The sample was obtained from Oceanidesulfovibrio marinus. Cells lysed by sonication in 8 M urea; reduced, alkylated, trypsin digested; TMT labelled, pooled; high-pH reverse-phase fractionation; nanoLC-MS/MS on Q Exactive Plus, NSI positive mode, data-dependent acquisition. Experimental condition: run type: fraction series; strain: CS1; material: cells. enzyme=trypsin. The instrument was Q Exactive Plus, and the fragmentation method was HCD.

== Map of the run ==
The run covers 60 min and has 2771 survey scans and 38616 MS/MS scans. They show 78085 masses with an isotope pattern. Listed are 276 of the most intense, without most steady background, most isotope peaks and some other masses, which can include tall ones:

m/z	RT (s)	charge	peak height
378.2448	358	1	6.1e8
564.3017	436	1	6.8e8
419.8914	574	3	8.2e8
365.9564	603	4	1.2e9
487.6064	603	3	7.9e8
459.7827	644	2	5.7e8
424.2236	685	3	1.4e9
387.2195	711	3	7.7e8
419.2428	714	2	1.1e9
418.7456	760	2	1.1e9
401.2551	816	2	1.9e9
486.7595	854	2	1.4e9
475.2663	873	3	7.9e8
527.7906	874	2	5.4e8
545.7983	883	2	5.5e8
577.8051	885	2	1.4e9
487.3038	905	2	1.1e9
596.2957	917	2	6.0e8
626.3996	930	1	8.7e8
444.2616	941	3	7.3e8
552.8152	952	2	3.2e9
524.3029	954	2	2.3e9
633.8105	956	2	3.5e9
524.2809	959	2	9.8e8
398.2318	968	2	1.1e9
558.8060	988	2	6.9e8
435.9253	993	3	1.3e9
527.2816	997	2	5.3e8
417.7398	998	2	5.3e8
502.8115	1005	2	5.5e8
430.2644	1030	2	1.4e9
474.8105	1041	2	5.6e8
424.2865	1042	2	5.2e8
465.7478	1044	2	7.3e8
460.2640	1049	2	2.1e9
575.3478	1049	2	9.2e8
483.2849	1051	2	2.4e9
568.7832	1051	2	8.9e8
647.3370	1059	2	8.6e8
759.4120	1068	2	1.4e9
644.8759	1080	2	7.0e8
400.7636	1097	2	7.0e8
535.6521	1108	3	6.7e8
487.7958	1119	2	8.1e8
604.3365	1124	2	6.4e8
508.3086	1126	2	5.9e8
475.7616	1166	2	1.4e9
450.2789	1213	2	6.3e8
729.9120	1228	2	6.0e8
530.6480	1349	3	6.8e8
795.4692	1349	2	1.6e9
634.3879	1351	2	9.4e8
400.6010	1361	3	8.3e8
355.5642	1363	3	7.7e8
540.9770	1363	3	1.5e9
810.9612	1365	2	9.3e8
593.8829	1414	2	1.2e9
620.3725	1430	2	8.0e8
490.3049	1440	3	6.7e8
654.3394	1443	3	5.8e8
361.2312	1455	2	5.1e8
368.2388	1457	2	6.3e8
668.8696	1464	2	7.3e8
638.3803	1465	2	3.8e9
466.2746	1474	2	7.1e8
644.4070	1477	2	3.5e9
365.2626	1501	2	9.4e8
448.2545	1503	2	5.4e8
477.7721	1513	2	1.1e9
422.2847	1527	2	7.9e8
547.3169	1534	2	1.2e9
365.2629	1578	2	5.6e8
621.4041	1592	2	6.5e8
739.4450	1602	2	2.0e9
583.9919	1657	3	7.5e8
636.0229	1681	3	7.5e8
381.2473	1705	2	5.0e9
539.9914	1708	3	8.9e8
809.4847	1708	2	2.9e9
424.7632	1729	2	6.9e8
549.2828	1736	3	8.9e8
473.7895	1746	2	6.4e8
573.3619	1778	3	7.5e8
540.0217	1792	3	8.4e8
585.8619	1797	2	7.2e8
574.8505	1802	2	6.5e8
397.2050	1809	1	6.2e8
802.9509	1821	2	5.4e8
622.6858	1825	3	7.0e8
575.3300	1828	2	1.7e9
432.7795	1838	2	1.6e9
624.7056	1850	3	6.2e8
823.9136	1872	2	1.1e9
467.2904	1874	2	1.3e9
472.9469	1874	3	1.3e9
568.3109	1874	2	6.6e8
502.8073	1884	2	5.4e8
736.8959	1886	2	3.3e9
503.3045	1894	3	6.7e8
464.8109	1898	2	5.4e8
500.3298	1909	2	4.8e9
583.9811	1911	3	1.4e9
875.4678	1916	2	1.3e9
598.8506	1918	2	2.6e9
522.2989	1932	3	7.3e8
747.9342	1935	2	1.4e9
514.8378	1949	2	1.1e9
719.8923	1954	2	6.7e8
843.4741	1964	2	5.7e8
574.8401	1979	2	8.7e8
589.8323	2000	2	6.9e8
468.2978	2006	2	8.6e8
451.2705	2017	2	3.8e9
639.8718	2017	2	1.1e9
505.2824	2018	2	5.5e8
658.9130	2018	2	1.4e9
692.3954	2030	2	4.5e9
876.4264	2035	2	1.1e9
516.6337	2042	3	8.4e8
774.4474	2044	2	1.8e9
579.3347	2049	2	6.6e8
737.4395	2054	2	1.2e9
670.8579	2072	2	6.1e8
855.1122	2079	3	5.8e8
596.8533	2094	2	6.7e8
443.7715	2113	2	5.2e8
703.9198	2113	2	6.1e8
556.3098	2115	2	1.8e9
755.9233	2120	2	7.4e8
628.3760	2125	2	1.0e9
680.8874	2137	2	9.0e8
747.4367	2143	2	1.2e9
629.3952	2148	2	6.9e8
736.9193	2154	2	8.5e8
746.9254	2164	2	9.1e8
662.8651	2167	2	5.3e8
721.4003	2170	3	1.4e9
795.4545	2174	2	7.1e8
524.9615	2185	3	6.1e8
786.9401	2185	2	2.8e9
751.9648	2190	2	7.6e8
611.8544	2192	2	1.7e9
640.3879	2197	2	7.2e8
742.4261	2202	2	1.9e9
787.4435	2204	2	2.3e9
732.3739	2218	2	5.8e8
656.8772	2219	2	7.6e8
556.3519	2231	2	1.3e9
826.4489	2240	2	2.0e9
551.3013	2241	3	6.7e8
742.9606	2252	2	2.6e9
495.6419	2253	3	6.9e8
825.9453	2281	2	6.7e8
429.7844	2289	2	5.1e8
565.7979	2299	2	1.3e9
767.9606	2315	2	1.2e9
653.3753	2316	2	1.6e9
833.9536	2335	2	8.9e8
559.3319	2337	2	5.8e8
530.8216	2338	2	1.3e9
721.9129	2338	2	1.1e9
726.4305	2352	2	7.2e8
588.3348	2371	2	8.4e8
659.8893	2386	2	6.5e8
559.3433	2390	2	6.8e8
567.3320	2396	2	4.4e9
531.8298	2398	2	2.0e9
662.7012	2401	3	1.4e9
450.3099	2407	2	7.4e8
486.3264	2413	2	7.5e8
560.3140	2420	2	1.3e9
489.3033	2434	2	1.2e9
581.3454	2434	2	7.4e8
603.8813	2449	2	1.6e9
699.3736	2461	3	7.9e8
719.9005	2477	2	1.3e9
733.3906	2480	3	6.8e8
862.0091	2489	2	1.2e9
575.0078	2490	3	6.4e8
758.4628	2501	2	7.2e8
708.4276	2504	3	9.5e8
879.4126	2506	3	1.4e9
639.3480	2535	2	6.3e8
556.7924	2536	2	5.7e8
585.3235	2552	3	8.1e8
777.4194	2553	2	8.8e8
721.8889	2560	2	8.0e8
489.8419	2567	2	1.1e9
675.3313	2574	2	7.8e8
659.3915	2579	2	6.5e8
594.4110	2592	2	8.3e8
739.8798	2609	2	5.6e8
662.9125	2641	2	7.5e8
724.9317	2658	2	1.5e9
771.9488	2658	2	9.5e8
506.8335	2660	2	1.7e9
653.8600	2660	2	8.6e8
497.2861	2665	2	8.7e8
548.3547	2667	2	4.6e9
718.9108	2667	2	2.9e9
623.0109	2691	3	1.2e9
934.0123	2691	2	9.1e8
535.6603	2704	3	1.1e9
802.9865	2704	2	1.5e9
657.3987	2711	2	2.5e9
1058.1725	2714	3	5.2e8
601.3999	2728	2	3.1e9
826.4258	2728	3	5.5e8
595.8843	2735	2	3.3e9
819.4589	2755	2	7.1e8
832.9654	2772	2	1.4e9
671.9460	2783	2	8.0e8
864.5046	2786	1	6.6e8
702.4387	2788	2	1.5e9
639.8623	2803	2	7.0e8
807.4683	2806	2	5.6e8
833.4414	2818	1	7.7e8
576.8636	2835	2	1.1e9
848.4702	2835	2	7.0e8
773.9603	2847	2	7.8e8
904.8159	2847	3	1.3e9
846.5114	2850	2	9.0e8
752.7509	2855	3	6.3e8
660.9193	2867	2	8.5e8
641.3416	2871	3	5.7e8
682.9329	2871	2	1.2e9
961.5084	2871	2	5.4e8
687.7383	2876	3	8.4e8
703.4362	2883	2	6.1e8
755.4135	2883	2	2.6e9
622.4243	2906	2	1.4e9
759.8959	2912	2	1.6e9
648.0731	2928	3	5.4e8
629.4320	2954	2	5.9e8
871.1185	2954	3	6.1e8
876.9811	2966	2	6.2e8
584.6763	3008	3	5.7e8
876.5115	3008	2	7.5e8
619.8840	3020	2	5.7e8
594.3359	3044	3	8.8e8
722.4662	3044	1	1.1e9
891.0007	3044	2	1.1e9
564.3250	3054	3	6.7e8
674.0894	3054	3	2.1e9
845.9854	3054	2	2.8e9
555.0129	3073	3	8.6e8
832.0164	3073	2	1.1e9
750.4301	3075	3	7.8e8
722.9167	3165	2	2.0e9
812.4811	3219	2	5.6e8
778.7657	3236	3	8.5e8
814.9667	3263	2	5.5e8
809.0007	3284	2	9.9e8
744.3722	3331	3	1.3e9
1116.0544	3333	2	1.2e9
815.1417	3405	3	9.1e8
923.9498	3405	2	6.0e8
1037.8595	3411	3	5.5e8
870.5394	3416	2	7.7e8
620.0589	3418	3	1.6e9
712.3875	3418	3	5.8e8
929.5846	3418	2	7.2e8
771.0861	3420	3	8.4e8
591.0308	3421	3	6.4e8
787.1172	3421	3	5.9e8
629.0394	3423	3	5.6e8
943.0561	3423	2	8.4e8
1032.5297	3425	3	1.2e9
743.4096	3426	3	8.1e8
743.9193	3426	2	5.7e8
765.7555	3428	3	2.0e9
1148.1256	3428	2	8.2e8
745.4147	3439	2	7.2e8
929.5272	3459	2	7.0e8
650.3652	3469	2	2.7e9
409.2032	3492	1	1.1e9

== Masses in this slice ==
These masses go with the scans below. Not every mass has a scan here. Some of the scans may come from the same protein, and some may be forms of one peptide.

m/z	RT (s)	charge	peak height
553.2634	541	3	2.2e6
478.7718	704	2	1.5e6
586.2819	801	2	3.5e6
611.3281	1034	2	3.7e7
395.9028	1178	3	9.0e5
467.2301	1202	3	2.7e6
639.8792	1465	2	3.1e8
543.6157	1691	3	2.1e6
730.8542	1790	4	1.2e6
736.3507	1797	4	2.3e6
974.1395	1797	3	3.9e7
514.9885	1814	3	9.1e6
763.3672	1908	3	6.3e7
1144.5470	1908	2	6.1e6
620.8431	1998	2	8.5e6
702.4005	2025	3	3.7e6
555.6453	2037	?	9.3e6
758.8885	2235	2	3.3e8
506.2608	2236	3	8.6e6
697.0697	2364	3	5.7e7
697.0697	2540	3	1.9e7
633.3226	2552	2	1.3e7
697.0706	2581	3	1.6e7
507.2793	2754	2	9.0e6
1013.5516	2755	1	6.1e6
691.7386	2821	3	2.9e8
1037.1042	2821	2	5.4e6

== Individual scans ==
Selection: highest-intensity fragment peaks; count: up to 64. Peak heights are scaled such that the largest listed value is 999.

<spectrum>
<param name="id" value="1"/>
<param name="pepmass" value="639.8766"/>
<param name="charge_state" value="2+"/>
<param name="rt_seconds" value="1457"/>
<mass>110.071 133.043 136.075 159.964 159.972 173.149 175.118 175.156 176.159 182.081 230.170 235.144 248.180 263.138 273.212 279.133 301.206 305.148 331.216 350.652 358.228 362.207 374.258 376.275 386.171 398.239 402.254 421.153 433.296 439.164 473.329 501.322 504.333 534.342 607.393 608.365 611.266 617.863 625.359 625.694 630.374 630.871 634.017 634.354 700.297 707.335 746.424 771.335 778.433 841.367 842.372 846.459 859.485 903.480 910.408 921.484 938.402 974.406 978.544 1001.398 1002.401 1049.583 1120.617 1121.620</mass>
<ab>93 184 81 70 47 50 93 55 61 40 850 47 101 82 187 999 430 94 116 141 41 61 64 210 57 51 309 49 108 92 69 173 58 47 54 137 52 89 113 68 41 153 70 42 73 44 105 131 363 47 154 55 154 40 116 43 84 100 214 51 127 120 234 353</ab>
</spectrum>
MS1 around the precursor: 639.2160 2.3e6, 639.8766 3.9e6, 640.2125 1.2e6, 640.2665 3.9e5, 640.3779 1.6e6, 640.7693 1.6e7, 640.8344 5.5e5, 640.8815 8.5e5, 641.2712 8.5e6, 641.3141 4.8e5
Top candidate: unassigned

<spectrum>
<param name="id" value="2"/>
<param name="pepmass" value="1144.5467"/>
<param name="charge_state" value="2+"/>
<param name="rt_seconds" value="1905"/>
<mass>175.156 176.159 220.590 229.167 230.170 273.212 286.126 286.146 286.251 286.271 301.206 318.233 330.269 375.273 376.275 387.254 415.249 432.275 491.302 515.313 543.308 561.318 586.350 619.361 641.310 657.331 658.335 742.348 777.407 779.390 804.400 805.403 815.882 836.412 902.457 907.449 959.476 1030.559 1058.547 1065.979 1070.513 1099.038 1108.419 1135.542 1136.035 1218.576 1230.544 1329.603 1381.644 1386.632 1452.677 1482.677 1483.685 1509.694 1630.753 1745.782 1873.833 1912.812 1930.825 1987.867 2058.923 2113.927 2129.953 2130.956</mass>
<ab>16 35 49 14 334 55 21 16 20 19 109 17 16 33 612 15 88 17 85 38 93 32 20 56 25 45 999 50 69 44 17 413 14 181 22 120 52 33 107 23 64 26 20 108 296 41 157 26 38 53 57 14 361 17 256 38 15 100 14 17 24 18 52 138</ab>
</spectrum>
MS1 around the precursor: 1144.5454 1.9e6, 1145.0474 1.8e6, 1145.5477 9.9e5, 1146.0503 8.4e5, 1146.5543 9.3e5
Top candidate: (+229.16)-ANQDFPGVC(+57.02)YAGC(+57.02)QDK(+229.16)
Probability: 99%
Source protein: DNA-binding protein (DQK91_02455, A0A6P1ZLI1)
Annotation: 230.170 is whole tag; 273.212 is a1; 301.206 is b1; 376.275 is y1; 387.254 is a2; 415.249 is b2; 491.302 is y2; 515.313 is a3; 543.308 is b3; 619.361 is y3; 641.310 is b4-NH3; 658.335 is b4; 742.348 is y11++; 777.407 is a5; 779.390 is y4; 805.403 is b5; 815.882 is y12++; 836.412 is y5; 902.457 is b6; 907.449 is y6; 959.476 is b7; 1058.547 is b8; 1070.513 is y7; 1135.542 is precursor-H2O++; 1136.035 is precursor-NH3++; 1218.576 is b9; 1230.544 is y8; 1329.603 is y9; 1381.644 is b10; 1386.632 is y10; 1452.677 is b11; 1483.685 is y11; 1509.694 is b12; 1630.753 is y12; 1745.782 is y13; 1873.833 is y14; 1912.812 is b15; 1987.867 is y15

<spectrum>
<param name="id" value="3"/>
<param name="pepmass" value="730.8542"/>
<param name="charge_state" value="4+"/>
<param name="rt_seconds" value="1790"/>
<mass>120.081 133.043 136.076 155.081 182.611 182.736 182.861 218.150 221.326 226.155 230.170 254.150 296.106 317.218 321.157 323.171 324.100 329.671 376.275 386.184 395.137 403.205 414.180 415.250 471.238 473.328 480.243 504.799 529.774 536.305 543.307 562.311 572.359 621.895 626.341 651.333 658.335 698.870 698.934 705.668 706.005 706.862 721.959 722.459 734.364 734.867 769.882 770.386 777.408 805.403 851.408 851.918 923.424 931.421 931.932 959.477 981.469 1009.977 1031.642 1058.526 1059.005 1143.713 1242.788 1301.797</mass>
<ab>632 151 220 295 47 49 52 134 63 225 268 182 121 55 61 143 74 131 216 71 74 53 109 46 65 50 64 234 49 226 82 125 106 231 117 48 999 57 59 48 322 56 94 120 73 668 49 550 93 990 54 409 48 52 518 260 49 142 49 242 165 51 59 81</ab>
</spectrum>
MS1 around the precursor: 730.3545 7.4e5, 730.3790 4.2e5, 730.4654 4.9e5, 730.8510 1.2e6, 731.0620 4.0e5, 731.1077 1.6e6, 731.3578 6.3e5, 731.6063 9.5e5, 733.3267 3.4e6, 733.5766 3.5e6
Relative to scan 2, the neutral mass is about 632.31 Da heavier. Recurring here: scan 2's b2, b3, b4, b5, b7 and y1.
Top candidate: (+229.16)-ANQDFPGVC(+57.02)YAGC(+57.02)QDK(+229.16)DC(+57.02)K(+229.16)
Probability: 99%
Source protein: DNA-binding protein (DQK91_02455, A0A6P1ZLI1)
Annotation: 120.081 is imm F; 133.043 is imm C(cam); 136.076 is imm Y; 155.081 is internal-PG; 230.170 is whole tag; 254.150 is internal-PGV; 296.106 is internal-C(+57.02)Y-CO; 324.100 is internal-C(+57.02)Y; 376.275 is y1; 395.137 is internal-C(+57.02)YA; 414.180 is internal-PGVC(+57.02); 415.250 is b2; 471.238 is y7+++; 504.799 is y4++; 536.305 is y2; 543.307 is b3; 562.311 is y5++; 626.341 is y6++; 651.333 is y3; 658.335 is b4; 706.005 is y14+++; 734.867 is y8++; 770.386 is y9++; 777.408 is a5; 805.403 is b5; 851.918 is y10++; 923.424 is y11-NH3++; 931.932 is y11++; 959.477 is b7; 981.469 is y12++; 1009.977 is y13++

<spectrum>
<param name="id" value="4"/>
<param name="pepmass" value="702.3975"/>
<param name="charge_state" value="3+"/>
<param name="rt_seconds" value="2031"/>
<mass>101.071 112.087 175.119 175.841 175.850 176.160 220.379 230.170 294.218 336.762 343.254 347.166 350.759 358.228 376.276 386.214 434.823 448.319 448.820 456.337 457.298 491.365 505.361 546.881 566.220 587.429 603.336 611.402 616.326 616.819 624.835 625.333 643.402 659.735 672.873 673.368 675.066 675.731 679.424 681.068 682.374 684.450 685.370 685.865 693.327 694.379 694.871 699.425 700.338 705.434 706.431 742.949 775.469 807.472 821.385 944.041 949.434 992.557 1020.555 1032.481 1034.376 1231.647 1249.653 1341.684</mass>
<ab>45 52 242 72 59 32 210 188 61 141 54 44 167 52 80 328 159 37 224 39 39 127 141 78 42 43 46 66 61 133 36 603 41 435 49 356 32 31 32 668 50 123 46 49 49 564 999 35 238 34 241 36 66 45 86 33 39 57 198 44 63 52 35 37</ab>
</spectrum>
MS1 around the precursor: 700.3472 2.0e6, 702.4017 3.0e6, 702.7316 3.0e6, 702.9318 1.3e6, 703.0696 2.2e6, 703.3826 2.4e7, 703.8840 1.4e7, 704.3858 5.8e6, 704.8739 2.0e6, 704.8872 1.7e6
Top candidate: (+229.16)-K(+229.16)IPVIM(+15.99)EAQEVM(+15.99)AR
Probability: 90%
Source protein: Small ribosomal subunit protein uS4 (rpsD, A0A6P1ZCP6)
Annotation: 101.071 is imm Q; 112.087 is imm R-NH3; 175.119 is y1; 230.170 is whole tag; 294.218 is b1++; 350.759 is b2++; 448.820 is b4++; 505.361 is b5++; 587.429 is b1; 643.402 is b7++; 681.068 is precursor-CH4SO+++; 742.949 is b9++; 807.472 is b10++; 949.434 is y8; 1032.481 is y9-CH4SO; 1341.684 is y12-CH4SO

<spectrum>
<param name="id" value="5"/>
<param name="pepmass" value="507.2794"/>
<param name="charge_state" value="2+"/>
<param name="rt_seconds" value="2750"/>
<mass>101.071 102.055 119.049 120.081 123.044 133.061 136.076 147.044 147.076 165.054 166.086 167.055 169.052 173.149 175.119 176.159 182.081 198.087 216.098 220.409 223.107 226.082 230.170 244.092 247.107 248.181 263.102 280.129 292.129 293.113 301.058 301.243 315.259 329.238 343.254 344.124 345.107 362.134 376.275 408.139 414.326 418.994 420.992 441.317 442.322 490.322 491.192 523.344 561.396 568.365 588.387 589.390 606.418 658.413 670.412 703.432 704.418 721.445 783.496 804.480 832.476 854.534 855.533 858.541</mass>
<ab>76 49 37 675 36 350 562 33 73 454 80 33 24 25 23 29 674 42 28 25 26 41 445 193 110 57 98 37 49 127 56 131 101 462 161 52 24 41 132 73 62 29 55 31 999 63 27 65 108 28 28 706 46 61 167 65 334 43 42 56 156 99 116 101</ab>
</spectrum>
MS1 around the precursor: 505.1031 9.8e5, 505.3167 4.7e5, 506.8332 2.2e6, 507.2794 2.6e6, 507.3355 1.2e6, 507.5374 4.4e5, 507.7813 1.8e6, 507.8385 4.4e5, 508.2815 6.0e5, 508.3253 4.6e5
Top candidate: (+229.16)-LYVEGGF
Probability: 85%
Next best: none of these (15%)
Source protein: diguanylate cyclase (DQK91_06780, A0A6P1ZM19)
Annotation: 102.055 is imm E; 120.081 is imm F; 136.076 is imm Y; 166.086 is y1; 223.107 is y2; 230.170 is whole tag; 280.129 is y3; 315.259 is a1; 343.254 is b1

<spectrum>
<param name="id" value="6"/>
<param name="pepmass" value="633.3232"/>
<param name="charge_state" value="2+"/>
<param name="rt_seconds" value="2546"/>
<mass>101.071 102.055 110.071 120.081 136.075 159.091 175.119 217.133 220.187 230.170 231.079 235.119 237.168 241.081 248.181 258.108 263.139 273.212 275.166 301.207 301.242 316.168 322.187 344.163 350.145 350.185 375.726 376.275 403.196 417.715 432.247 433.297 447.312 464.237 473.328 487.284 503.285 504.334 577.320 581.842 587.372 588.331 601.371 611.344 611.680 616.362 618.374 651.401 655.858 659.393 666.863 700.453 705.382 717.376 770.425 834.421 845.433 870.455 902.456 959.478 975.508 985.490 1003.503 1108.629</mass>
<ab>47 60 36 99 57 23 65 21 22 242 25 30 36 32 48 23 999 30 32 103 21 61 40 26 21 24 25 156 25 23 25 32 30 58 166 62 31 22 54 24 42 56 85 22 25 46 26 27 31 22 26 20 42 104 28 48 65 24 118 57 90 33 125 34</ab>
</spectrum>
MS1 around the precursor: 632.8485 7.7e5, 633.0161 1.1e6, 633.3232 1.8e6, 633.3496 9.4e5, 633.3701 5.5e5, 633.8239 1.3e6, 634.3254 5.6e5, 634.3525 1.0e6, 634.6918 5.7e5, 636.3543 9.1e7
Top candidate: (+229.16)-AWTEQGTPF
Probability: 99%
Source protein: diguanylate cyclase (DQK91_06780, A0A6P1ZM19)
Annotation: 101.071 is imm Q; 102.055 is imm E; 120.081 is imm F; 159.091 is imm W; 230.170 is whole tag; 258.108 is internal-EQ; 263.139 is y2; 273.212 is a1; 301.207 is b1; 403.196 is y4-H2O; 487.284 is b2; 588.331 is b3; 717.376 is b4; 845.433 is b5; 902.456 is b6; 975.508 is a7; 985.490 is b7-H2O; 1003.503 is b7

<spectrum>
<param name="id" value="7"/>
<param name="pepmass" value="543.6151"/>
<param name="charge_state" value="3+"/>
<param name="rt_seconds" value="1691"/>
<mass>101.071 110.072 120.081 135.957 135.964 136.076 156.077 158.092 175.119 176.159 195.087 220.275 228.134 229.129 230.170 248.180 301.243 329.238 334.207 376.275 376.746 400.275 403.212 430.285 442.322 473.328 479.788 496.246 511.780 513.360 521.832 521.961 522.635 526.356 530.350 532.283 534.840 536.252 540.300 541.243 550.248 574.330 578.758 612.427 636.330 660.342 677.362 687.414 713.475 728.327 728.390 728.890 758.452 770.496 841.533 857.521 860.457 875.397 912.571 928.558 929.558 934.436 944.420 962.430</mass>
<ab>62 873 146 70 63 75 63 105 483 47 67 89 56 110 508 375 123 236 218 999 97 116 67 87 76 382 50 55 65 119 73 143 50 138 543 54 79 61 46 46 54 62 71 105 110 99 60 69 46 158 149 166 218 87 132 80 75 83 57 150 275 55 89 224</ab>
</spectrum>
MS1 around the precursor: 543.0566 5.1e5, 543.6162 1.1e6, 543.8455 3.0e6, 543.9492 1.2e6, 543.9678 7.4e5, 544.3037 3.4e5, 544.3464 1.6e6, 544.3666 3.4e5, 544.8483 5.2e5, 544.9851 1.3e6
Top candidate: (+229.16)-YFHQADMMK(+229.16)
Probability: 95%
Source protein: Small ribosomal subunit protein uS4 (rpsD, A0A6P1ZCP6)
Annotation: 101.071 is imm Q; 110.072 is imm H; 120.081 is imm F; 136.076 is imm Y; 230.170 is whole tag; 376.275 is y1; 403.212 is b4++; 496.246 is b6++; 540.300 is b2; 677.362 is b3
Likely also present: (+229.16)-VALVTGAAR (2+), giving 175.119 is y1; 400.275 is b2; 513.360 is b3; 574.330 is y6; 612.427 is b4; 687.414 is y7; 713.475 is b5; 758.452 is y8; 770.496 is b6; 841.533 is b7; 912.571 is b8

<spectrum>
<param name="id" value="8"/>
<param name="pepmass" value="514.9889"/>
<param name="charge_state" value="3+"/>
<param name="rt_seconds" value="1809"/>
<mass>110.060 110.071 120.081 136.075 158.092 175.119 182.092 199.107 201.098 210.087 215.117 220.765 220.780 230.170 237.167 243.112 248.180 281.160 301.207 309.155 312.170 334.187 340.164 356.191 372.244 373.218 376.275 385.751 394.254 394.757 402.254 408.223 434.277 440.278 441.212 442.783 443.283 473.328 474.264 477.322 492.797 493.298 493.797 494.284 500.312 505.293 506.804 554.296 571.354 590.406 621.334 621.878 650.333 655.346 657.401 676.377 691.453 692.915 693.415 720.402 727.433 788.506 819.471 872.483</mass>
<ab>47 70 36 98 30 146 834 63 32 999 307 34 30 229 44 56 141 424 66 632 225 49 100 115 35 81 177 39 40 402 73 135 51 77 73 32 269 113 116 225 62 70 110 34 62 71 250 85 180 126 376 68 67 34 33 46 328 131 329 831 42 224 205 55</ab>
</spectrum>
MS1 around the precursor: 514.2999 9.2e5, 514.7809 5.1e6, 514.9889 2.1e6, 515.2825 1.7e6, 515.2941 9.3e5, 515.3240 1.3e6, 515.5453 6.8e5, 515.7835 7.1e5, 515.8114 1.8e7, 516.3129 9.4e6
Top candidate: (+229.16)-K(+229.16)HVVFTPTR
Probability: 95%
Source protein: DNA-binding protein (DQK91_02455, A0A6P1ZLI1)
Annotation: 110.071 is imm H; 120.081 is imm F; 158.092 is y1-NH3; 175.119 is y1; 230.170 is whole tag; 356.191 is y3-NH3; 373.218 is y3; 474.264 is y4; 621.334 is y5; 720.402 is y6; 819.471 is y7

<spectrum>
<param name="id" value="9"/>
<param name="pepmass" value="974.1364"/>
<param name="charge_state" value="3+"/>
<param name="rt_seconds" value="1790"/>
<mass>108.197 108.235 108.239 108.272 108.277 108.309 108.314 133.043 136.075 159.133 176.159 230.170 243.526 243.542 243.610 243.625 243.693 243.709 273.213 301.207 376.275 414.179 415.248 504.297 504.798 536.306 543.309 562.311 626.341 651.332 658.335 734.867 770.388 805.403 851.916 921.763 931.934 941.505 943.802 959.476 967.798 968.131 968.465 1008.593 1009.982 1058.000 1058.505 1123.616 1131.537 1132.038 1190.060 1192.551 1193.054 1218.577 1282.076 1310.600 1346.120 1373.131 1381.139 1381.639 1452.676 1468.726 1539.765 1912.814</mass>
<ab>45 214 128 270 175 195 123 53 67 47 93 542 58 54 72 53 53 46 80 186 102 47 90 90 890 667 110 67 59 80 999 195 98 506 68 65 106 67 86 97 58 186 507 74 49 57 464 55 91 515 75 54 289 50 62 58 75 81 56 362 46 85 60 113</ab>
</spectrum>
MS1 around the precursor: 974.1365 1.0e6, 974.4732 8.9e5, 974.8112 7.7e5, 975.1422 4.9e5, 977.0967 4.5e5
Same neutral mass as scan 3, in a different charge state and at about the same time. Recurring here: that scan's y4++, y5++, y6++, y8++, y9++, y10++, y11++ and y13++.
Top candidate: (+229.16)-ANQDFPGVC(+57.02)YAGC(+57.02)QDK(+229.16)DC(+57.02)K(+229.16)
Probability: 99%
Source protein: DNA-binding protein (DQK91_02455, A0A6P1ZLI1)
Annotation: 133.043 is imm C(cam); 136.075 is imm Y; 230.170 is whole tag; 273.213 is a1; 301.207 is b1; 376.275 is y1; 414.179 is internal-PGVC(+57.02); 415.248 is b2; 504.798 is y4++; 536.306 is y2; 543.309 is b3; 562.311 is y5++; 626.341 is y6++; 651.332 is y3; 658.335 is b4; 734.867 is y8++; 770.388 is y9++; 805.403 is b5; 851.916 is y10++; 931.934 is y11++; 959.476 is b7; 968.131 is precursor-H2O+++; 968.465 is precursor-NH3+++; 1008.593 is y4; 1009.982 is y13++; 1058.505 is y14++; 1123.616 is y5; 1132.038 is y15++; 1193.054 is b17++; 1218.577 is b9; 1310.600 is y18++; 1381.639 is b10; 1452.676 is b11; 1468.726 is y8; 1539.765 is y9; 1912.814 is b15

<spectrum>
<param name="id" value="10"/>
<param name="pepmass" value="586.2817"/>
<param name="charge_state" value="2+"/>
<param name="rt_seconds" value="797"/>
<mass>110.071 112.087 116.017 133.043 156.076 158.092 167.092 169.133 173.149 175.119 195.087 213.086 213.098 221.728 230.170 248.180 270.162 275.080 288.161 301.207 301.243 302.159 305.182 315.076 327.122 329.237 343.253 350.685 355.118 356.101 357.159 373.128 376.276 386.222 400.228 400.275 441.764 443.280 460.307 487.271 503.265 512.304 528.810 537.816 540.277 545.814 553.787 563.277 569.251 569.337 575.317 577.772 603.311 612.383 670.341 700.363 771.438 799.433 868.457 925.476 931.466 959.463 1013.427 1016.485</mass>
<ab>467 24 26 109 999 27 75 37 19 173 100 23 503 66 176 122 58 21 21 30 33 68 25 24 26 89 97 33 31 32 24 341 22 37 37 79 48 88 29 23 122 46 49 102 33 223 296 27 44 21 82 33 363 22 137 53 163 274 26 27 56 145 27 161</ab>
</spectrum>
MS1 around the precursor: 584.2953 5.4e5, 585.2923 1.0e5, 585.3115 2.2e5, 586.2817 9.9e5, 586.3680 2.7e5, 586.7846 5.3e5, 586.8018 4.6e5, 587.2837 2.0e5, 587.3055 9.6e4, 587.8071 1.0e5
Top candidate: (+229.16)-VNC(+57.02)PVC(+57.02)GH
Probability: 99%
Source protein: Zinc ribbon domain-containing protein (DQK91_03260, A0A6P1ZN72)
Annotation: 110.071 is imm H; 133.043 is imm C(cam); 156.076 is y1; 195.087 is y2-H2O; 213.098 is y2; 230.170 is whole tag; 275.080 is internal-NC(+57.02); 301.243 is a1; 329.237 is b1; 355.118 is y3-H2O; 357.159 is internal-C(+57.02)PV; 373.128 is y3; 443.280 is b2; 569.251 is y5; 575.317 is a3; 577.772 is precursor-NH3++; 603.311 is b3; 700.363 is b4; 771.438 is a5; 799.433 is b5; 931.466 is a6; 959.463 is b6; 1016.485 is b7

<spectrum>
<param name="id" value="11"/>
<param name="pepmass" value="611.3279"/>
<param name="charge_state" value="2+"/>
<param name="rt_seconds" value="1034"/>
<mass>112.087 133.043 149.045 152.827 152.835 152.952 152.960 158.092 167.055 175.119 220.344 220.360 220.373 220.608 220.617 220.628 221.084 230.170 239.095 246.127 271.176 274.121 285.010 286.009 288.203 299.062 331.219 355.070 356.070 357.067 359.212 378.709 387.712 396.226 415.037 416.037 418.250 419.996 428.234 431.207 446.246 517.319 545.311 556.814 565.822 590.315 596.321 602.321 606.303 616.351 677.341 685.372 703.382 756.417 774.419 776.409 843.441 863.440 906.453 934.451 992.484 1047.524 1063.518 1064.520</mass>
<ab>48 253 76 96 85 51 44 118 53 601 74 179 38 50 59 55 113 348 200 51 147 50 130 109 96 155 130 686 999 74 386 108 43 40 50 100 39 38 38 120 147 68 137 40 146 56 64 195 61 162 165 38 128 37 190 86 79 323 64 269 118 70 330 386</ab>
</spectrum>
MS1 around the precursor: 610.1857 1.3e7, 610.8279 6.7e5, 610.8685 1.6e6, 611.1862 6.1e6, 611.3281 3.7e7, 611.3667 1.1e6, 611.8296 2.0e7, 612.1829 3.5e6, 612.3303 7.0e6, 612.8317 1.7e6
Top candidate: (+229.16)-ESVASAC(+57.02)IR
Probability: 99%
Source protein: Pyridoxal phosphate homeostasis protein (DQK91_04255, A0A6P1ZJX2)
Annotation: 112.087 is imm R-NH3; 133.043 is imm C(cam); 158.092 is y1-NH3; 175.119 is y1; 230.170 is whole tag; 271.176 is y2-NH3; 288.203 is y2; 331.219 is a1; 359.212 is b1; 418.250 is a2; 428.234 is b2-H2O; 431.207 is y3-NH3; 446.246 is b2; 517.319 is a3; 545.311 is b3; 602.321 is precursor-H2O++; 606.303 is y5; 616.351 is b4; 677.341 is y6; 685.372 is b5-H2O; 703.382 is b5; 774.419 is b6; 776.409 is y7; 863.440 is y8; 906.453 is a7; 934.451 is b7; 1047.524 is b8

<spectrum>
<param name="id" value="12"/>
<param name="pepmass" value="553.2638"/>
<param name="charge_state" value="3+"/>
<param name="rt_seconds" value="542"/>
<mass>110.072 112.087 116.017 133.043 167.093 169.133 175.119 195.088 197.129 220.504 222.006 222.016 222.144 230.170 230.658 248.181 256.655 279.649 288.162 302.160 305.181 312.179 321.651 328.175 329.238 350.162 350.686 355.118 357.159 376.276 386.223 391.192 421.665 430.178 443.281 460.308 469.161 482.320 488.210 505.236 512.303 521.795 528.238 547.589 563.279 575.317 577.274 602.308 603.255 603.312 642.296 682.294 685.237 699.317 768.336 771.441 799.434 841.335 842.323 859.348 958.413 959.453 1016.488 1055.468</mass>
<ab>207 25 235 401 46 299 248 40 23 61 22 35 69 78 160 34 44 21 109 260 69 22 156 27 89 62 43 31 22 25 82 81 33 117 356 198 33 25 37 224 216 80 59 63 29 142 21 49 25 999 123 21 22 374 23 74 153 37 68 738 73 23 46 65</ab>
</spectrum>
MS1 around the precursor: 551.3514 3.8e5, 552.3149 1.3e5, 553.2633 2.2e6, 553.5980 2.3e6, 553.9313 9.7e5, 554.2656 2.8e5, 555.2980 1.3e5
Compared with scan 10, the neutral mass is about 486.22 Da heavier. Recurring here: that scan's b1, b2, b3, b5 and b7. Moved by the same mass: scan 10's y1 to 642.296 (y5 here), y2 to 699.317 (y6 here), y3 to 859.348 (y7 here), y5 to 1055.468 (y9 here).
Top candidate: (+229.16)-VNC(+57.02)PVC(+57.02)GHNSER
Probability: 99%
Source protein: Zinc ribbon domain-containing protein (DQK91_03260, A0A6P1ZN72)
Annotation: 110.072 is imm H; 112.087 is imm R-NH3; 133.043 is imm C(cam); 167.093 is internal-GH-CO; 169.133 is internal-PV-CO; 175.119 is y1; 195.088 is internal-GH; 197.129 is internal-PV; 230.170 is whole tag; 321.651 is y5++; 329.238 is b1; 350.162 is y6++; 355.118 is internal-C(+57.02)GH; 357.159 is internal-C(+57.02)PV; 391.192 is y3; 421.665 is y7-NH3++; 430.178 is y7++; 443.281 is b2; 469.161 is internal-C(+57.02)GHN; 488.210 is y4-NH3; 505.236 is y4; 528.238 is y9++; 547.589 is precursor-NH3+++; 575.317 is a3; 577.274 is b8++; 603.312 is b3; 642.296 is y5; 682.294 is y6-NH3; 699.317 is y6; 771.441 is a5; 799.434 is b5; 841.335 is y7-H2O; 842.323 is y7-NH3; 859.348 is y7; 958.413 is y8; 1016.488 is b7; 1055.468 is y9

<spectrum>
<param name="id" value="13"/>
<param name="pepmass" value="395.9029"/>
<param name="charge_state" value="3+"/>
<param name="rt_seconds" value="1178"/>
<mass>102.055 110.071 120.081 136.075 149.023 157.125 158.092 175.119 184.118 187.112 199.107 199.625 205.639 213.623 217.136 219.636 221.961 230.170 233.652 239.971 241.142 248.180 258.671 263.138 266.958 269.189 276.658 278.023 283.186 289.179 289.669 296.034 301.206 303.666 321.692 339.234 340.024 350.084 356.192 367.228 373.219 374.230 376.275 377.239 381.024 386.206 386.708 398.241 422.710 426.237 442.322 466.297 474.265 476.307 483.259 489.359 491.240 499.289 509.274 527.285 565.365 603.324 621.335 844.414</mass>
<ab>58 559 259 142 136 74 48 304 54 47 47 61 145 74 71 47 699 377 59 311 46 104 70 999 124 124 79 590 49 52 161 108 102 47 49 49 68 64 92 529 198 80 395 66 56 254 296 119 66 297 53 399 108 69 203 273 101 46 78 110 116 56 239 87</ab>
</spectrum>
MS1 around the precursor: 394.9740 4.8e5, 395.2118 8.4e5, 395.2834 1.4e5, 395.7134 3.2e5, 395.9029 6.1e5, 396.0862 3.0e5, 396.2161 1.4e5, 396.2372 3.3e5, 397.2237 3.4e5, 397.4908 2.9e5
Against scan 8, this peptide measures about 357.26 Da lighter. Recurring here: that scan's y1, y3, y4 and y5.
Top candidate: (+229.16)-HVVFTPTR
Probability: 99%
Source protein: DNA-binding protein (DQK91_02455, A0A6P1ZLI1)
Annotation: 110.071 is imm H; 120.081 is imm F; 158.092 is y1-NH3; 175.119 is y1; 184.118 is b1++; 187.112 is y3++; 230.170 is whole tag; 233.652 is b2++; 283.186 is b3++; 339.234 is a1; 356.192 is y3-NH3; 367.228 is b1; 373.219 is y3; 398.241 is b5-H2O++; 466.297 is b2; 474.265 is y4; 565.365 is b3; 603.324 is y5-H2O; 621.335 is y5

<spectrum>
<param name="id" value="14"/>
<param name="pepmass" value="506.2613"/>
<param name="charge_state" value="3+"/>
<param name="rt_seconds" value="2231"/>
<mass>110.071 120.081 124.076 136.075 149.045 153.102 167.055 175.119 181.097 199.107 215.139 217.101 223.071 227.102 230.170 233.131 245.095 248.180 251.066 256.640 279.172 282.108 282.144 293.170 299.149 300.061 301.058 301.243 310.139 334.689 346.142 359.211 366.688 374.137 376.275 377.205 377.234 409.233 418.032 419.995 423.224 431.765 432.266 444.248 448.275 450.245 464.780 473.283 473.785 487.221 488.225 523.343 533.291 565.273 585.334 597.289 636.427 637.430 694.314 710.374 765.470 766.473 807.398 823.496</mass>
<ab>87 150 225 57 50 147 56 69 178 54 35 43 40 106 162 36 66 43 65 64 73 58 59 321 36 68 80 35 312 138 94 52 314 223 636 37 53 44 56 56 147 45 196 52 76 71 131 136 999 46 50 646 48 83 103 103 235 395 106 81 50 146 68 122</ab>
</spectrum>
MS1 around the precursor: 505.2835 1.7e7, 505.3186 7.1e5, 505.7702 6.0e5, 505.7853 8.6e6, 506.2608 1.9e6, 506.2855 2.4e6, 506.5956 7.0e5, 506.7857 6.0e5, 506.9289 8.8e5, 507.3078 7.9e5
Top candidate: (+229.16)-M(+15.99)YGILEDQFR
Probability: 90%
Source protein: Small ribosomal subunit protein uS4 (rpsD, A0A6P1ZCP6)
Annotation: 120.081 is imm F; 136.075 is imm Y; 175.119 is y1; 230.170 is whole tag; 377.205 is b1; 450.245 is y3; 533.291 is b3-CH4SO; 565.273 is y4; 597.289 is b3; 694.314 is y5; 710.374 is b4; 807.398 is y6

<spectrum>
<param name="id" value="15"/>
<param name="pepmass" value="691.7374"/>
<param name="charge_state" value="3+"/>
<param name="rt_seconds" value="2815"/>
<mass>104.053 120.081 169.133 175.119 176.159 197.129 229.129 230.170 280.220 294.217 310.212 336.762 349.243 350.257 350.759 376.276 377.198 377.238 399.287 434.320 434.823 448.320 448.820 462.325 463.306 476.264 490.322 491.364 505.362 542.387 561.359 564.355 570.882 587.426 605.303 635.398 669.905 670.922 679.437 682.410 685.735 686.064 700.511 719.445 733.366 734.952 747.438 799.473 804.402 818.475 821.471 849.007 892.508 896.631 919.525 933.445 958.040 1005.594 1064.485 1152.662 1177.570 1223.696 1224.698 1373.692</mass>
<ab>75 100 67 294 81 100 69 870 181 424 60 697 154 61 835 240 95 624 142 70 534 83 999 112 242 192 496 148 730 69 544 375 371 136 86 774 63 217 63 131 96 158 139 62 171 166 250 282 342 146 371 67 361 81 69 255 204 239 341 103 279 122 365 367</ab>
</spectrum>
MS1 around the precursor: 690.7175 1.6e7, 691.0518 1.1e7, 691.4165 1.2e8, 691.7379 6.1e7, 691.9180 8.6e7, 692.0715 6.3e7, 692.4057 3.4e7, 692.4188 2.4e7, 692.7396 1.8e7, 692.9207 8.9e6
Compared with scan 4, this peptide measures about 31.98 Da lighter. The peaks in common include scan 4's b1, b1++, b2++, b4++, b5++ and y1.
Top candidate: (+229.16)-K(+229.16)IPVIMEAQEVMAR
Probability: 99%
Source protein: Small ribosomal subunit protein uS4 (rpsD, A0A6P1ZCP6)
Annotation: 104.053 is imm M; 169.133 is internal-PV-CO; 175.119 is y1; 197.129 is internal-PV; 229.129 is y2-NH3; 230.170 is whole tag; 294.217 is b1++; 310.212 is internal-IPV; 350.759 is b2++; 377.198 is y3; 399.287 is b3++; 448.820 is b4++; 476.264 is y4; 505.362 is b5++; 570.882 is b6++; 587.426 is b1; 605.303 is y5; 635.398 is b7++; 670.922 is b8++; 685.735 is precursor-H2O+++; 686.064 is precursor-NH3+++; 700.511 is b2; 733.366 is y6; 734.952 is b9++; 799.473 is b10++; 804.402 is y7; 849.007 is b11++; 896.631 is b4; 933.445 is y8; 1064.485 is y9; 1177.570 is y10; 1373.692 is y12
Likely also present: (+229.16)-FIAWATSK(+229.16) (2+), giving 376.276 is y1; 463.306 is y2; 490.322 is b2; 561.359 is b3; 564.355 is y3; 747.438 is b4; 818.475 is b5; 821.471 is y5; 892.508 is y6; 919.525 is b6; 1005.594 is y7

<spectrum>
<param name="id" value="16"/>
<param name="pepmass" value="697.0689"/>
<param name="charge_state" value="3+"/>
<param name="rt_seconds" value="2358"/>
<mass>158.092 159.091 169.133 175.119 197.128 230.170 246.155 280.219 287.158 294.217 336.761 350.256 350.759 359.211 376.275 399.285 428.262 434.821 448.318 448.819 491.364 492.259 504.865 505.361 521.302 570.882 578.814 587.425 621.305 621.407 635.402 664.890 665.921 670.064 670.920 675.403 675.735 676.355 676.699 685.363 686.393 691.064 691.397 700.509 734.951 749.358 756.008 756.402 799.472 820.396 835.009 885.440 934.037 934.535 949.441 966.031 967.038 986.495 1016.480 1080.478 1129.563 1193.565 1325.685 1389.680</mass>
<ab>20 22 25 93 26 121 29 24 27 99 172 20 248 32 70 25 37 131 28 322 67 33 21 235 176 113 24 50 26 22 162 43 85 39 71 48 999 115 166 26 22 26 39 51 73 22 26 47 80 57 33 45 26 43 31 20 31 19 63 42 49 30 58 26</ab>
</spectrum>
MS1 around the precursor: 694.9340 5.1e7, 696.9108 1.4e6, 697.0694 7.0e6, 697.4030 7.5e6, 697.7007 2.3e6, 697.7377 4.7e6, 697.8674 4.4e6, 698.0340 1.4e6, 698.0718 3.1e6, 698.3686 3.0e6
Compared with scan 4, the neutral mass is about 15.99 Da lighter. The peaks in common include that scan's b1, b1++, b2++, b4++, b5++, y1 and y8. Moved by the same mass, divided by the ion's charge: that scan's b7++ to 635.402, b9++ to 734.951, b10++ to 799.472.
Top candidate: (+229.16)-K(+229.16)IPVIMEAQEVM(+15.99)AR
Probability: 99%
Source protein: Small ribosomal subunit protein uS4 (rpsD, A0A6P1ZCP6)
Annotation: 158.092 is y1-NH3; 175.119 is y1; 230.170 is whole tag; 246.155 is y2; 294.217 is b1++; 350.759 is b2++; 399.285 is b3++; 428.262 is y4-CH4SO; 448.819 is b4++; 492.259 is y4; 505.361 is b5++; 570.882 is b6++; 587.425 is b1; 621.305 is y5; 635.402 is b7++; 670.920 is b8++; 675.735 is precursor-CH4SO+++; 685.363 is y6-CH4SO; 691.064 is precursor-H2O+++; 691.397 is precursor-NH3+++; 700.509 is b2; 734.951 is b9++; 749.358 is y6; 756.402 is y7-CH4SO; 799.472 is b10++; 820.396 is y7; 885.440 is y8-CH4SO; 949.441 is y8; 1016.480 is y9-CH4SO; 1080.478 is y9; 1129.563 is y10-CH4SO; 1193.565 is y10; 1325.685 is y12-CH4SO; 1389.680 is y12

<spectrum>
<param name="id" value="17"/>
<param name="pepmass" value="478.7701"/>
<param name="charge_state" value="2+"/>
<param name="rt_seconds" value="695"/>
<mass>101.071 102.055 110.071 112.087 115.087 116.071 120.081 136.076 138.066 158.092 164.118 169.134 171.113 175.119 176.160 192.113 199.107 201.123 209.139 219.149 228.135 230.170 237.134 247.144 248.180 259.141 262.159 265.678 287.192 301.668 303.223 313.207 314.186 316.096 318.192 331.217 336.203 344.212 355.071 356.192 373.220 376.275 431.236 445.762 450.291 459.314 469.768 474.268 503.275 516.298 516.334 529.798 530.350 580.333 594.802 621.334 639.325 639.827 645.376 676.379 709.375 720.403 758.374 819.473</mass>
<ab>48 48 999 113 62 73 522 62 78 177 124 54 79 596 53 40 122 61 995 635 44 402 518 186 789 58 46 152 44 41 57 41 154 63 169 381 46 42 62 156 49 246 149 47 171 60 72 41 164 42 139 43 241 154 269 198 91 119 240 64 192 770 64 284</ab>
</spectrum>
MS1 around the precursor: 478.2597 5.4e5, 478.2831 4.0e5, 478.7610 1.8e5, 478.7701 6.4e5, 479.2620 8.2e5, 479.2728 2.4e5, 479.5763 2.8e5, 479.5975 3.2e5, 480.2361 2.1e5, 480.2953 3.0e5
Compared with scan 13, the neutral mass is about 229.16 Da lighter. Shared peaks include that scan's y1, y3, y4 and y5. Shifted by that mass: that scan's b2 to 237.134, b3 to 336.203.
Top candidate: HVVFTPTR
Probability: 99%
Source protein: DNA-binding protein (DQK91_02455, A0A6P1ZLI1)
Annotation: 110.071 is imm H; 112.087 is imm R-NH3; 120.081 is imm F; 158.092 is y1-NH3; 171.113 is internal-TP-CO; 175.119 is y1; 199.107 is internal-TP; 209.139 is a2; 219.149 is internal-VF-CO; 237.134 is b2; 247.144 is internal-VF; 259.141 is y2-NH3; 318.192 is b3-H2O; 336.203 is b3; 356.192 is y3-NH3; 373.220 is y3; 469.768 is precursor-H2O++; 474.268 is y4; 621.334 is y5; 720.403 is y6; 819.473 is y7

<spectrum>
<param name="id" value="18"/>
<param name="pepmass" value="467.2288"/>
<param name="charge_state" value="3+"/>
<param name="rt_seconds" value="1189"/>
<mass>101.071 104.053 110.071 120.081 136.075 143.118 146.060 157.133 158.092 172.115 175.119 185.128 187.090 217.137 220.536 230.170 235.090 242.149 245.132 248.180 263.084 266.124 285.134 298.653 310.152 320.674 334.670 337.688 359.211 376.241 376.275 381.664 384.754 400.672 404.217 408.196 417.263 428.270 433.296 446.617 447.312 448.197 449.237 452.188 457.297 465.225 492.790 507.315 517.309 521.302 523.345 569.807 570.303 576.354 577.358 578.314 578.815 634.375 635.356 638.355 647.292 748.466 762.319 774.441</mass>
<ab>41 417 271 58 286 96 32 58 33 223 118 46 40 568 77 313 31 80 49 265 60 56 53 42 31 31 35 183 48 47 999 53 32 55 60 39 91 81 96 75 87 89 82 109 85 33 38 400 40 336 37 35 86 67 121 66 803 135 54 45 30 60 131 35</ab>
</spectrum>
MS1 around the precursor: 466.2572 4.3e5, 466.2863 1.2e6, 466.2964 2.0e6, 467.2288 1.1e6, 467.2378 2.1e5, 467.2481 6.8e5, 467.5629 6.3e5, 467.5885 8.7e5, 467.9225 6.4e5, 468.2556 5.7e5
Compared with scan 7, this peptide measures about 229.16 Da lighter. Shared peaks include scan 7's y1. Moved by the same mass, divided by the ion's charge: that scan's b3 to 448.197, b6++ to 381.664.
Top candidate: YFHQADMMK(+229.16)
Probability: 98%
Source protein: Small ribosomal subunit protein uS4 (rpsD, A0A6P1ZCP6)
Annotation: 101.071 is imm Q; 104.053 is imm M; 110.071 is imm H; 120.081 is imm F; 136.075 is imm Y; 230.170 is whole tag; 376.275 is y1; 381.664 is b6++; 448.197 is b3; 452.188 is internal-HQAD; 507.315 is y2; 638.355 is y3; 647.292 is b5; 762.319 is b6

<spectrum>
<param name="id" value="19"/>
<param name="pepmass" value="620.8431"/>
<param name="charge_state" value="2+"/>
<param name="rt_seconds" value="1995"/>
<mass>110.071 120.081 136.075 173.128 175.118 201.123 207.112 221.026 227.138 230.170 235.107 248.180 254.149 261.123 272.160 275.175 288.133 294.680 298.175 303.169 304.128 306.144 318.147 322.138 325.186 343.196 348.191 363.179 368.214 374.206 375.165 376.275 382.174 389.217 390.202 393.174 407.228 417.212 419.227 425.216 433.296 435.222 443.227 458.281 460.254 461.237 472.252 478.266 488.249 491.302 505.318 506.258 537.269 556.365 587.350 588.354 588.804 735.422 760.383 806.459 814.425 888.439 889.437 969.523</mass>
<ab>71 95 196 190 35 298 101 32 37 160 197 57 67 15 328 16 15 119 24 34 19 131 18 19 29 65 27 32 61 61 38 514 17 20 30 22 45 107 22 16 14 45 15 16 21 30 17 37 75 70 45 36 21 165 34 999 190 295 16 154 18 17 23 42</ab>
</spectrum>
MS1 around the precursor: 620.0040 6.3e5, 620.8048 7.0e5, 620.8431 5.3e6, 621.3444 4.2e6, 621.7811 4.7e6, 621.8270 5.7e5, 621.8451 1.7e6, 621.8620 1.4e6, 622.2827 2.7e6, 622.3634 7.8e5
Top candidate: SLAYAFPDK(+229.16)
Probability: 99%
Source protein: DNA-binding protein (DQK91_02455, A0A6P1ZLI1)
Annotation: 120.081 is imm F; 136.075 is imm Y; 173.128 is a2; 201.123 is b2; 207.112 is internal-AY-CO; 230.170 is whole tag; 235.107 is internal-AY; 254.149 is b3-H2O; 272.160 is b3; 306.144 is internal-AYA; 348.191 is internal-LAY; 368.214 is y4++; 376.275 is y1; 382.174 is internal-YAF; 407.228 is a4; 417.212 is b4-H2O; 419.227 is internal-LAYA; 435.222 is b4; 478.266 is a5; 488.249 is b5-H2O; 491.302 is y2; 506.258 is b5; 588.354 is y3; 735.422 is y4; 806.459 is y5; 969.523 is y6

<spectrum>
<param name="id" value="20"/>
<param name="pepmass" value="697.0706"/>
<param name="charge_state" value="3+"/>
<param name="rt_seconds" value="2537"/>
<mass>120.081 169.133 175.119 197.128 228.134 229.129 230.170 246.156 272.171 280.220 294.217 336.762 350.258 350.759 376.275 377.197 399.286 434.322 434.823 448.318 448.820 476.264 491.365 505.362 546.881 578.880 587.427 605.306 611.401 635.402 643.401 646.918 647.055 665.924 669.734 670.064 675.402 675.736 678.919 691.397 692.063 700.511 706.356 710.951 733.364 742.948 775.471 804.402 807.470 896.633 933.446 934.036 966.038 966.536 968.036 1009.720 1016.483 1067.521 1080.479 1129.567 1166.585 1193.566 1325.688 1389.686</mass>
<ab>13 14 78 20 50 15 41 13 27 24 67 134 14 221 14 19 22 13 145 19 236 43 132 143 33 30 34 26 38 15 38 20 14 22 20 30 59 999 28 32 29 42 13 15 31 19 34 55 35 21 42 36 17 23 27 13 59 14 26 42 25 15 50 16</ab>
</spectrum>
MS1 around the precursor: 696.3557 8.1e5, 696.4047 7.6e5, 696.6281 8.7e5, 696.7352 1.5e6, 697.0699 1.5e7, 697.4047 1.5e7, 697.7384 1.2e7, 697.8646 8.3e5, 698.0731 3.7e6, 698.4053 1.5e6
The same precursor as scan 16, but 3 min later. A modification may sit on another residue here, which would move the fragments between the two sites. Recurring here: scan 16's b3++, b4++, b5++, y1, y2, y9, y10 and y12.
Top candidate: (+229.16)-K(+229.16)IPVIM(+15.99)EAQEVMAR
Probability: 99%
Source protein: Small ribosomal subunit protein uS4 (rpsD, A0A6P1ZCP6)
Annotation: 175.119 is y1; 229.129 is y2-NH3; 230.170 is whole tag; 246.156 is y2; 294.217 is b1++; 350.759 is b2++; 377.197 is y3; 399.286 is b3++; 448.820 is b4++; 476.264 is y4; 505.362 is b5++; 578.880 is b6++; 587.427 is b1; 605.306 is y5; 643.401 is b7++; 675.736 is precursor-CH4SO+++; 678.919 is b8++; 691.397 is precursor-NH3+++; 700.511 is b2; 733.364 is y6; 742.948 is b9++; 804.402 is y7; 807.470 is b10++; 896.633 is b4; 933.446 is y8; 1009.720 is b5; 1016.483 is y9-CH4SO; 1080.479 is y9; 1129.567 is y10-CH4SO; 1193.566 is y10; 1325.688 is y12-CH4SO; 1389.686 is y12

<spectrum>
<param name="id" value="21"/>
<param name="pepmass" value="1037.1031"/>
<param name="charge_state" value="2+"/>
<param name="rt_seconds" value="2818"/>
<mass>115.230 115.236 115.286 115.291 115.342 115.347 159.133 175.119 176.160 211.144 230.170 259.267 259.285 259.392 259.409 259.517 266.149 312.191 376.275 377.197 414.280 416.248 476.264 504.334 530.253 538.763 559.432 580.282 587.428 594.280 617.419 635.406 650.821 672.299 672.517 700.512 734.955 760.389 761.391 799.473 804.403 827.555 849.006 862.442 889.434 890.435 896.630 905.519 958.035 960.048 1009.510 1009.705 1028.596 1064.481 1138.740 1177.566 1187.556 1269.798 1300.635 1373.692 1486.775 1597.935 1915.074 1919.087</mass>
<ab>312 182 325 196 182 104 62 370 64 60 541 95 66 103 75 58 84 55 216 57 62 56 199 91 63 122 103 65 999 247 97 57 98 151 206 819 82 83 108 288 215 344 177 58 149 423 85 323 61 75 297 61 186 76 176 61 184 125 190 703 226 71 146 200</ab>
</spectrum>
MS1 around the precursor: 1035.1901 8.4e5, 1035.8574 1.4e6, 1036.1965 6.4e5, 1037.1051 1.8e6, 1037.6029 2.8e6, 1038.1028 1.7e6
Same neutral mass as scan 15, in a different charge state and at about the same time. Recurring here: that scan's b11++, y1, y3, y4, y7, y9, y10 and y12.
Top candidate: (+229.16)-K(+229.16)IPVIMEAQEVMAR
Probability: 99%
Source protein: Small ribosomal subunit protein uS4 (rpsD, A0A6P1ZCP6)
Annotation: 175.119 is y1; 211.144 is internal-IP; 230.170 is whole tag; 377.197 is y3; 476.264 is y4; 559.432 is a1; 580.282 is y10-H2O++; 587.428 is b1; 635.406 is b7++; 672.517 is a2; 700.512 is b2; 734.955 is b9++; 799.473 is b10++; 804.403 is y7; 849.006 is b11++; 896.630 is b4; 905.519 is b12-H2O++; 1028.596 is precursor-NH3++; 1064.481 is y9; 1177.566 is y10; 1269.798 is b7; 1373.692 is y12; 1486.775 is y13; 1597.935 is b10

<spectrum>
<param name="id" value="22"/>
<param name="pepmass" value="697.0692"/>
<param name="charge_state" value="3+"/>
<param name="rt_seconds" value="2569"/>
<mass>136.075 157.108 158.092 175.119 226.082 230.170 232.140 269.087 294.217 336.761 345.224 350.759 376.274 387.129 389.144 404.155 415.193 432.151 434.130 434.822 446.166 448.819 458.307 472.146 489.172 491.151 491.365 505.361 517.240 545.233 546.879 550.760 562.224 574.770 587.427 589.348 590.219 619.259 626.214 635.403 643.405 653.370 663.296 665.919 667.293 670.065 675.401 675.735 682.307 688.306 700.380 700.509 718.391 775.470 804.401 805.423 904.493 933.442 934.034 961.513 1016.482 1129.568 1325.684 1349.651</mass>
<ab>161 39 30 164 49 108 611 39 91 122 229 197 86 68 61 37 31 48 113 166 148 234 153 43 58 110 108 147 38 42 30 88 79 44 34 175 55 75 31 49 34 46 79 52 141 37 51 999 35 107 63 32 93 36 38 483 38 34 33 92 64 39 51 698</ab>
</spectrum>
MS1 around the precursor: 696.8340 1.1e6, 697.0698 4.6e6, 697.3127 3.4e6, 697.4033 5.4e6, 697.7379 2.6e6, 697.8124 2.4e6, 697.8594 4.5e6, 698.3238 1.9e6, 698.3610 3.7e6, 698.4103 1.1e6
Same precursor as scan 16, but 4 min later. A modification may sit on another residue here, which would move the fragments between the two sites. The peaks in common include that scan's b1, b1++, b2, b2++, b4++, b5++ and y1.
Top candidate: (+229.16)-K(+229.16)IPVIM(+15.99)EAQEVMAR
Probability: 90%
Source protein: Small ribosomal subunit protein uS4 (rpsD, A0A6P1ZCP6)
Annotation: 157.108 is y1-H2O; 158.092 is y1-NH3; 175.119 is y1; 230.170 is whole tag; 294.217 is b1++; 350.759 is b2++; 448.819 is b4++; 505.361 is b5++; 587.427 is b1; 643.405 is b7++; 675.735 is precursor-CH4SO+++; 700.509 is b2; 804.401 is y7; 933.442 is y8; 1016.482 is y9-CH4SO; 1129.568 is y10-CH4SO; 1325.684 is y12-CH4SO

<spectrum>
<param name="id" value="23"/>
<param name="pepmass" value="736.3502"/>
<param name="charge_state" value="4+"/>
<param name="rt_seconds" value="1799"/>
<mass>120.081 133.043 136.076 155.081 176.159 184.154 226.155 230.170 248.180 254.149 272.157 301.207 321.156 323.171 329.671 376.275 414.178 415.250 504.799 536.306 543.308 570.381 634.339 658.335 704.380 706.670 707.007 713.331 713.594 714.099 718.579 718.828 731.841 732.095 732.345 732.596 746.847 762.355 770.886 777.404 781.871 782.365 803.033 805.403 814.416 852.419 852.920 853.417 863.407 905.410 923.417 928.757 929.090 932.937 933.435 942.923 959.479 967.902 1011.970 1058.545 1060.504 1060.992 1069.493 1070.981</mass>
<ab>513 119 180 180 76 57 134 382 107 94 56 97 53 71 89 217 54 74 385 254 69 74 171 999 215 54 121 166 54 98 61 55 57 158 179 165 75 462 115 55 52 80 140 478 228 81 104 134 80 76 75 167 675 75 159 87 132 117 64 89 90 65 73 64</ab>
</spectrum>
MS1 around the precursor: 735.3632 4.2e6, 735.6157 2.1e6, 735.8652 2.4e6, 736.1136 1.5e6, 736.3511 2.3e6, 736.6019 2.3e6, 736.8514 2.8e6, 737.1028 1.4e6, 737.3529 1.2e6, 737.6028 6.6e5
Relative to scan 3, this peptide measures about 21.98 Da heavier. Shared peaks include scan 3's b2, b3, b4, b5, b7, y1, y2 and y4++. Moved by the same mass, divided by the ion's charge: that scan's y11++ to 942.923, y14+++ to 713.331.
Top candidate: (+229.16)-ANQDFPGVC(+57.02)YAGC(+57.02)QDK(+229.16)DC(+57.02)K(+229.16) and a sodium ion in place of a proton (+21.982 Da), position not fixed by the fragments
Probability: 90%
Source protein: DNA-binding protein (DQK91_02455, A0A6P1ZLI1)
Annotation: 120.081 is imm F; 133.043 is imm C(cam); 136.076 is imm Y; 155.081 is internal-PG; 230.170 is whole tag; 254.149 is internal-PGV; 301.207 is b1; 376.275 is y1; 414.178 is internal-PGVC(+57.02); 415.250 is b2; 504.799 is y4++; 536.306 is y2; 543.308 is b3; 658.335 is b4; 713.331 is y14+++; 731.841 is precursor-H2O++++; 732.095 is precursor-NH3++++; 732.345 is precursor-NH3++++ M+1; 732.596 is precursor-NH3++++ M+2; 762.355 is y15+++; 777.404 is a5; 805.403 is b5; 942.923 is y11++; 959.479 is b7; 1011.970 is y13-H2O++; 1058.545 is b8; 1069.493 is y14++

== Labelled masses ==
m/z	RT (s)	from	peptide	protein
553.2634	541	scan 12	(+229.16)-VNC(+57.02)PVC(+57.02)GHNSER	Zinc ribbon domain-containing protein (A0A6P1ZN72)
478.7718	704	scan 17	HVVFTPTR	DNA-binding protein (A0A6P1ZLI1)
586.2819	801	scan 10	(+229.16)-VNC(+57.02)PVC(+57.02)GH	Zinc ribbon domain-containing protein (A0A6P1ZN72)
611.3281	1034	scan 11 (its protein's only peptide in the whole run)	(+229.16)-ESVASAC(+57.02)IR	Pyridoxal phosphate homeostasis protein (A0A6P1ZJX2) (rests on one peptide)
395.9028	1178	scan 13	(+229.16)-HVVFTPTR	DNA-binding protein (A0A6P1ZLI1)
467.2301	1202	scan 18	YFHQADMMK(+229.16)	rpsD
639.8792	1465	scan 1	not assigned	-
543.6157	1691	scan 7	(+229.16)-YFHQADMMK(+229.16)	rpsD
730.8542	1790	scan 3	(+229.16)-ANQDFPGVC(+57.02)YAGC(+57.02)QDK(+229.16)DC(+57.02)K(+229.16)	DNA-binding protein (A0A6P1ZLI1)
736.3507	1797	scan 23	(+229.16)-ANQDFPGVC(+57.02)YAGC(+57.02)QDK(+229.16)DC(+57.02)K(+229.16) and a sodium ion in place of a proton (+21.982 Da), position not fixed by the fragments	DNA-binding protein (A0A6P1ZLI1)
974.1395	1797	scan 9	(+229.16)-ANQDFPGVC(+57.02)YAGC(+57.02)QDK(+229.16)DC(+57.02)K(+229.16)	DNA-binding protein (A0A6P1ZLI1)
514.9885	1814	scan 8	(+229.16)-K(+229.16)HVVFTPTR	DNA-binding protein (A0A6P1ZLI1)
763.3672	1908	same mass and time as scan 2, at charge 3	(+229.16)-ANQDFPGVC(+57.02)YAGC(+57.02)QDK(+229.16)	DNA-binding protein (A0A6P1ZLI1)
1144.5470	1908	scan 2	(+229.16)-ANQDFPGVC(+57.02)YAGC(+57.02)QDK(+229.16)	DNA-binding protein (A0A6P1ZLI1)
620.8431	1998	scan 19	SLAYAFPDK(+229.16)	DNA-binding protein (A0A6P1ZLI1)
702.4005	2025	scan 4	(+229.16)-K(+229.16)IPVIM(+15.99)EAQEVM(+15.99)AR	rpsD
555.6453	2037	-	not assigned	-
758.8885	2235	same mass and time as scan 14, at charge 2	(+229.16)-M(+15.99)YGILEDQFR	rpsD
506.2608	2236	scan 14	(+229.16)-M(+15.99)YGILEDQFR	rpsD
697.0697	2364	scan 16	(+229.16)-K(+229.16)IPVIMEAQEVM(+15.99)AR	rpsD
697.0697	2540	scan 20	(+229.16)-K(+229.16)IPVIM(+15.99)EAQEVMAR	rpsD
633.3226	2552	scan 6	(+229.16)-AWTEQGTPF	diguanylate cyclase (A0A6P1ZM19)
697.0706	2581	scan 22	(+229.16)-K(+229.16)IPVIM(+15.99)EAQEVMAR	rpsD
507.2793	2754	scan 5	(+229.16)-LYVEGGF	diguanylate cyclase (A0A6P1ZM19)
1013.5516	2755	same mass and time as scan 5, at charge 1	(+229.16)-LYVEGGF	diguanylate cyclase (A0A6P1ZM19)
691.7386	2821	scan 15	(+229.16)-K(+229.16)IPVIMEAQEVMAR	rpsD
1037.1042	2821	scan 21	(+229.16)-K(+229.16)IPVIMEAQEVMAR	rpsD

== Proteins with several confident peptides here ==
- Scans 2, 3, 8, 9, 13, 17, 19 and 23: 5 peptides of DNA-binding protein (DQK91_02455, A0A6P1ZLI1). These scans cover residues 2-20, 47-55 and 100-108 of its 116 residues.
- Scans 4, 7, 14, 15, 16, 18, 20, 21 and 22: 3 peptides of Small ribosomal subunit protein uS4 (rpsD, A0A6P1ZCP6). These scans cover residues 66-75, 77-85 and 153-166 of its 208 residues.
- Scans 5 and 6: 2 peptides of diguanylate cyclase (DQK91_06780, A0A6P1ZM19). These scans cover residues 193-201 and 345-351 of its 351 residues.
- Scans 10 and 12: 2 peptides of Zinc ribbon domain-containing protein (DQK91_03260, A0A6P1ZN72). These scans cover residues 27-38 of its 123 residues.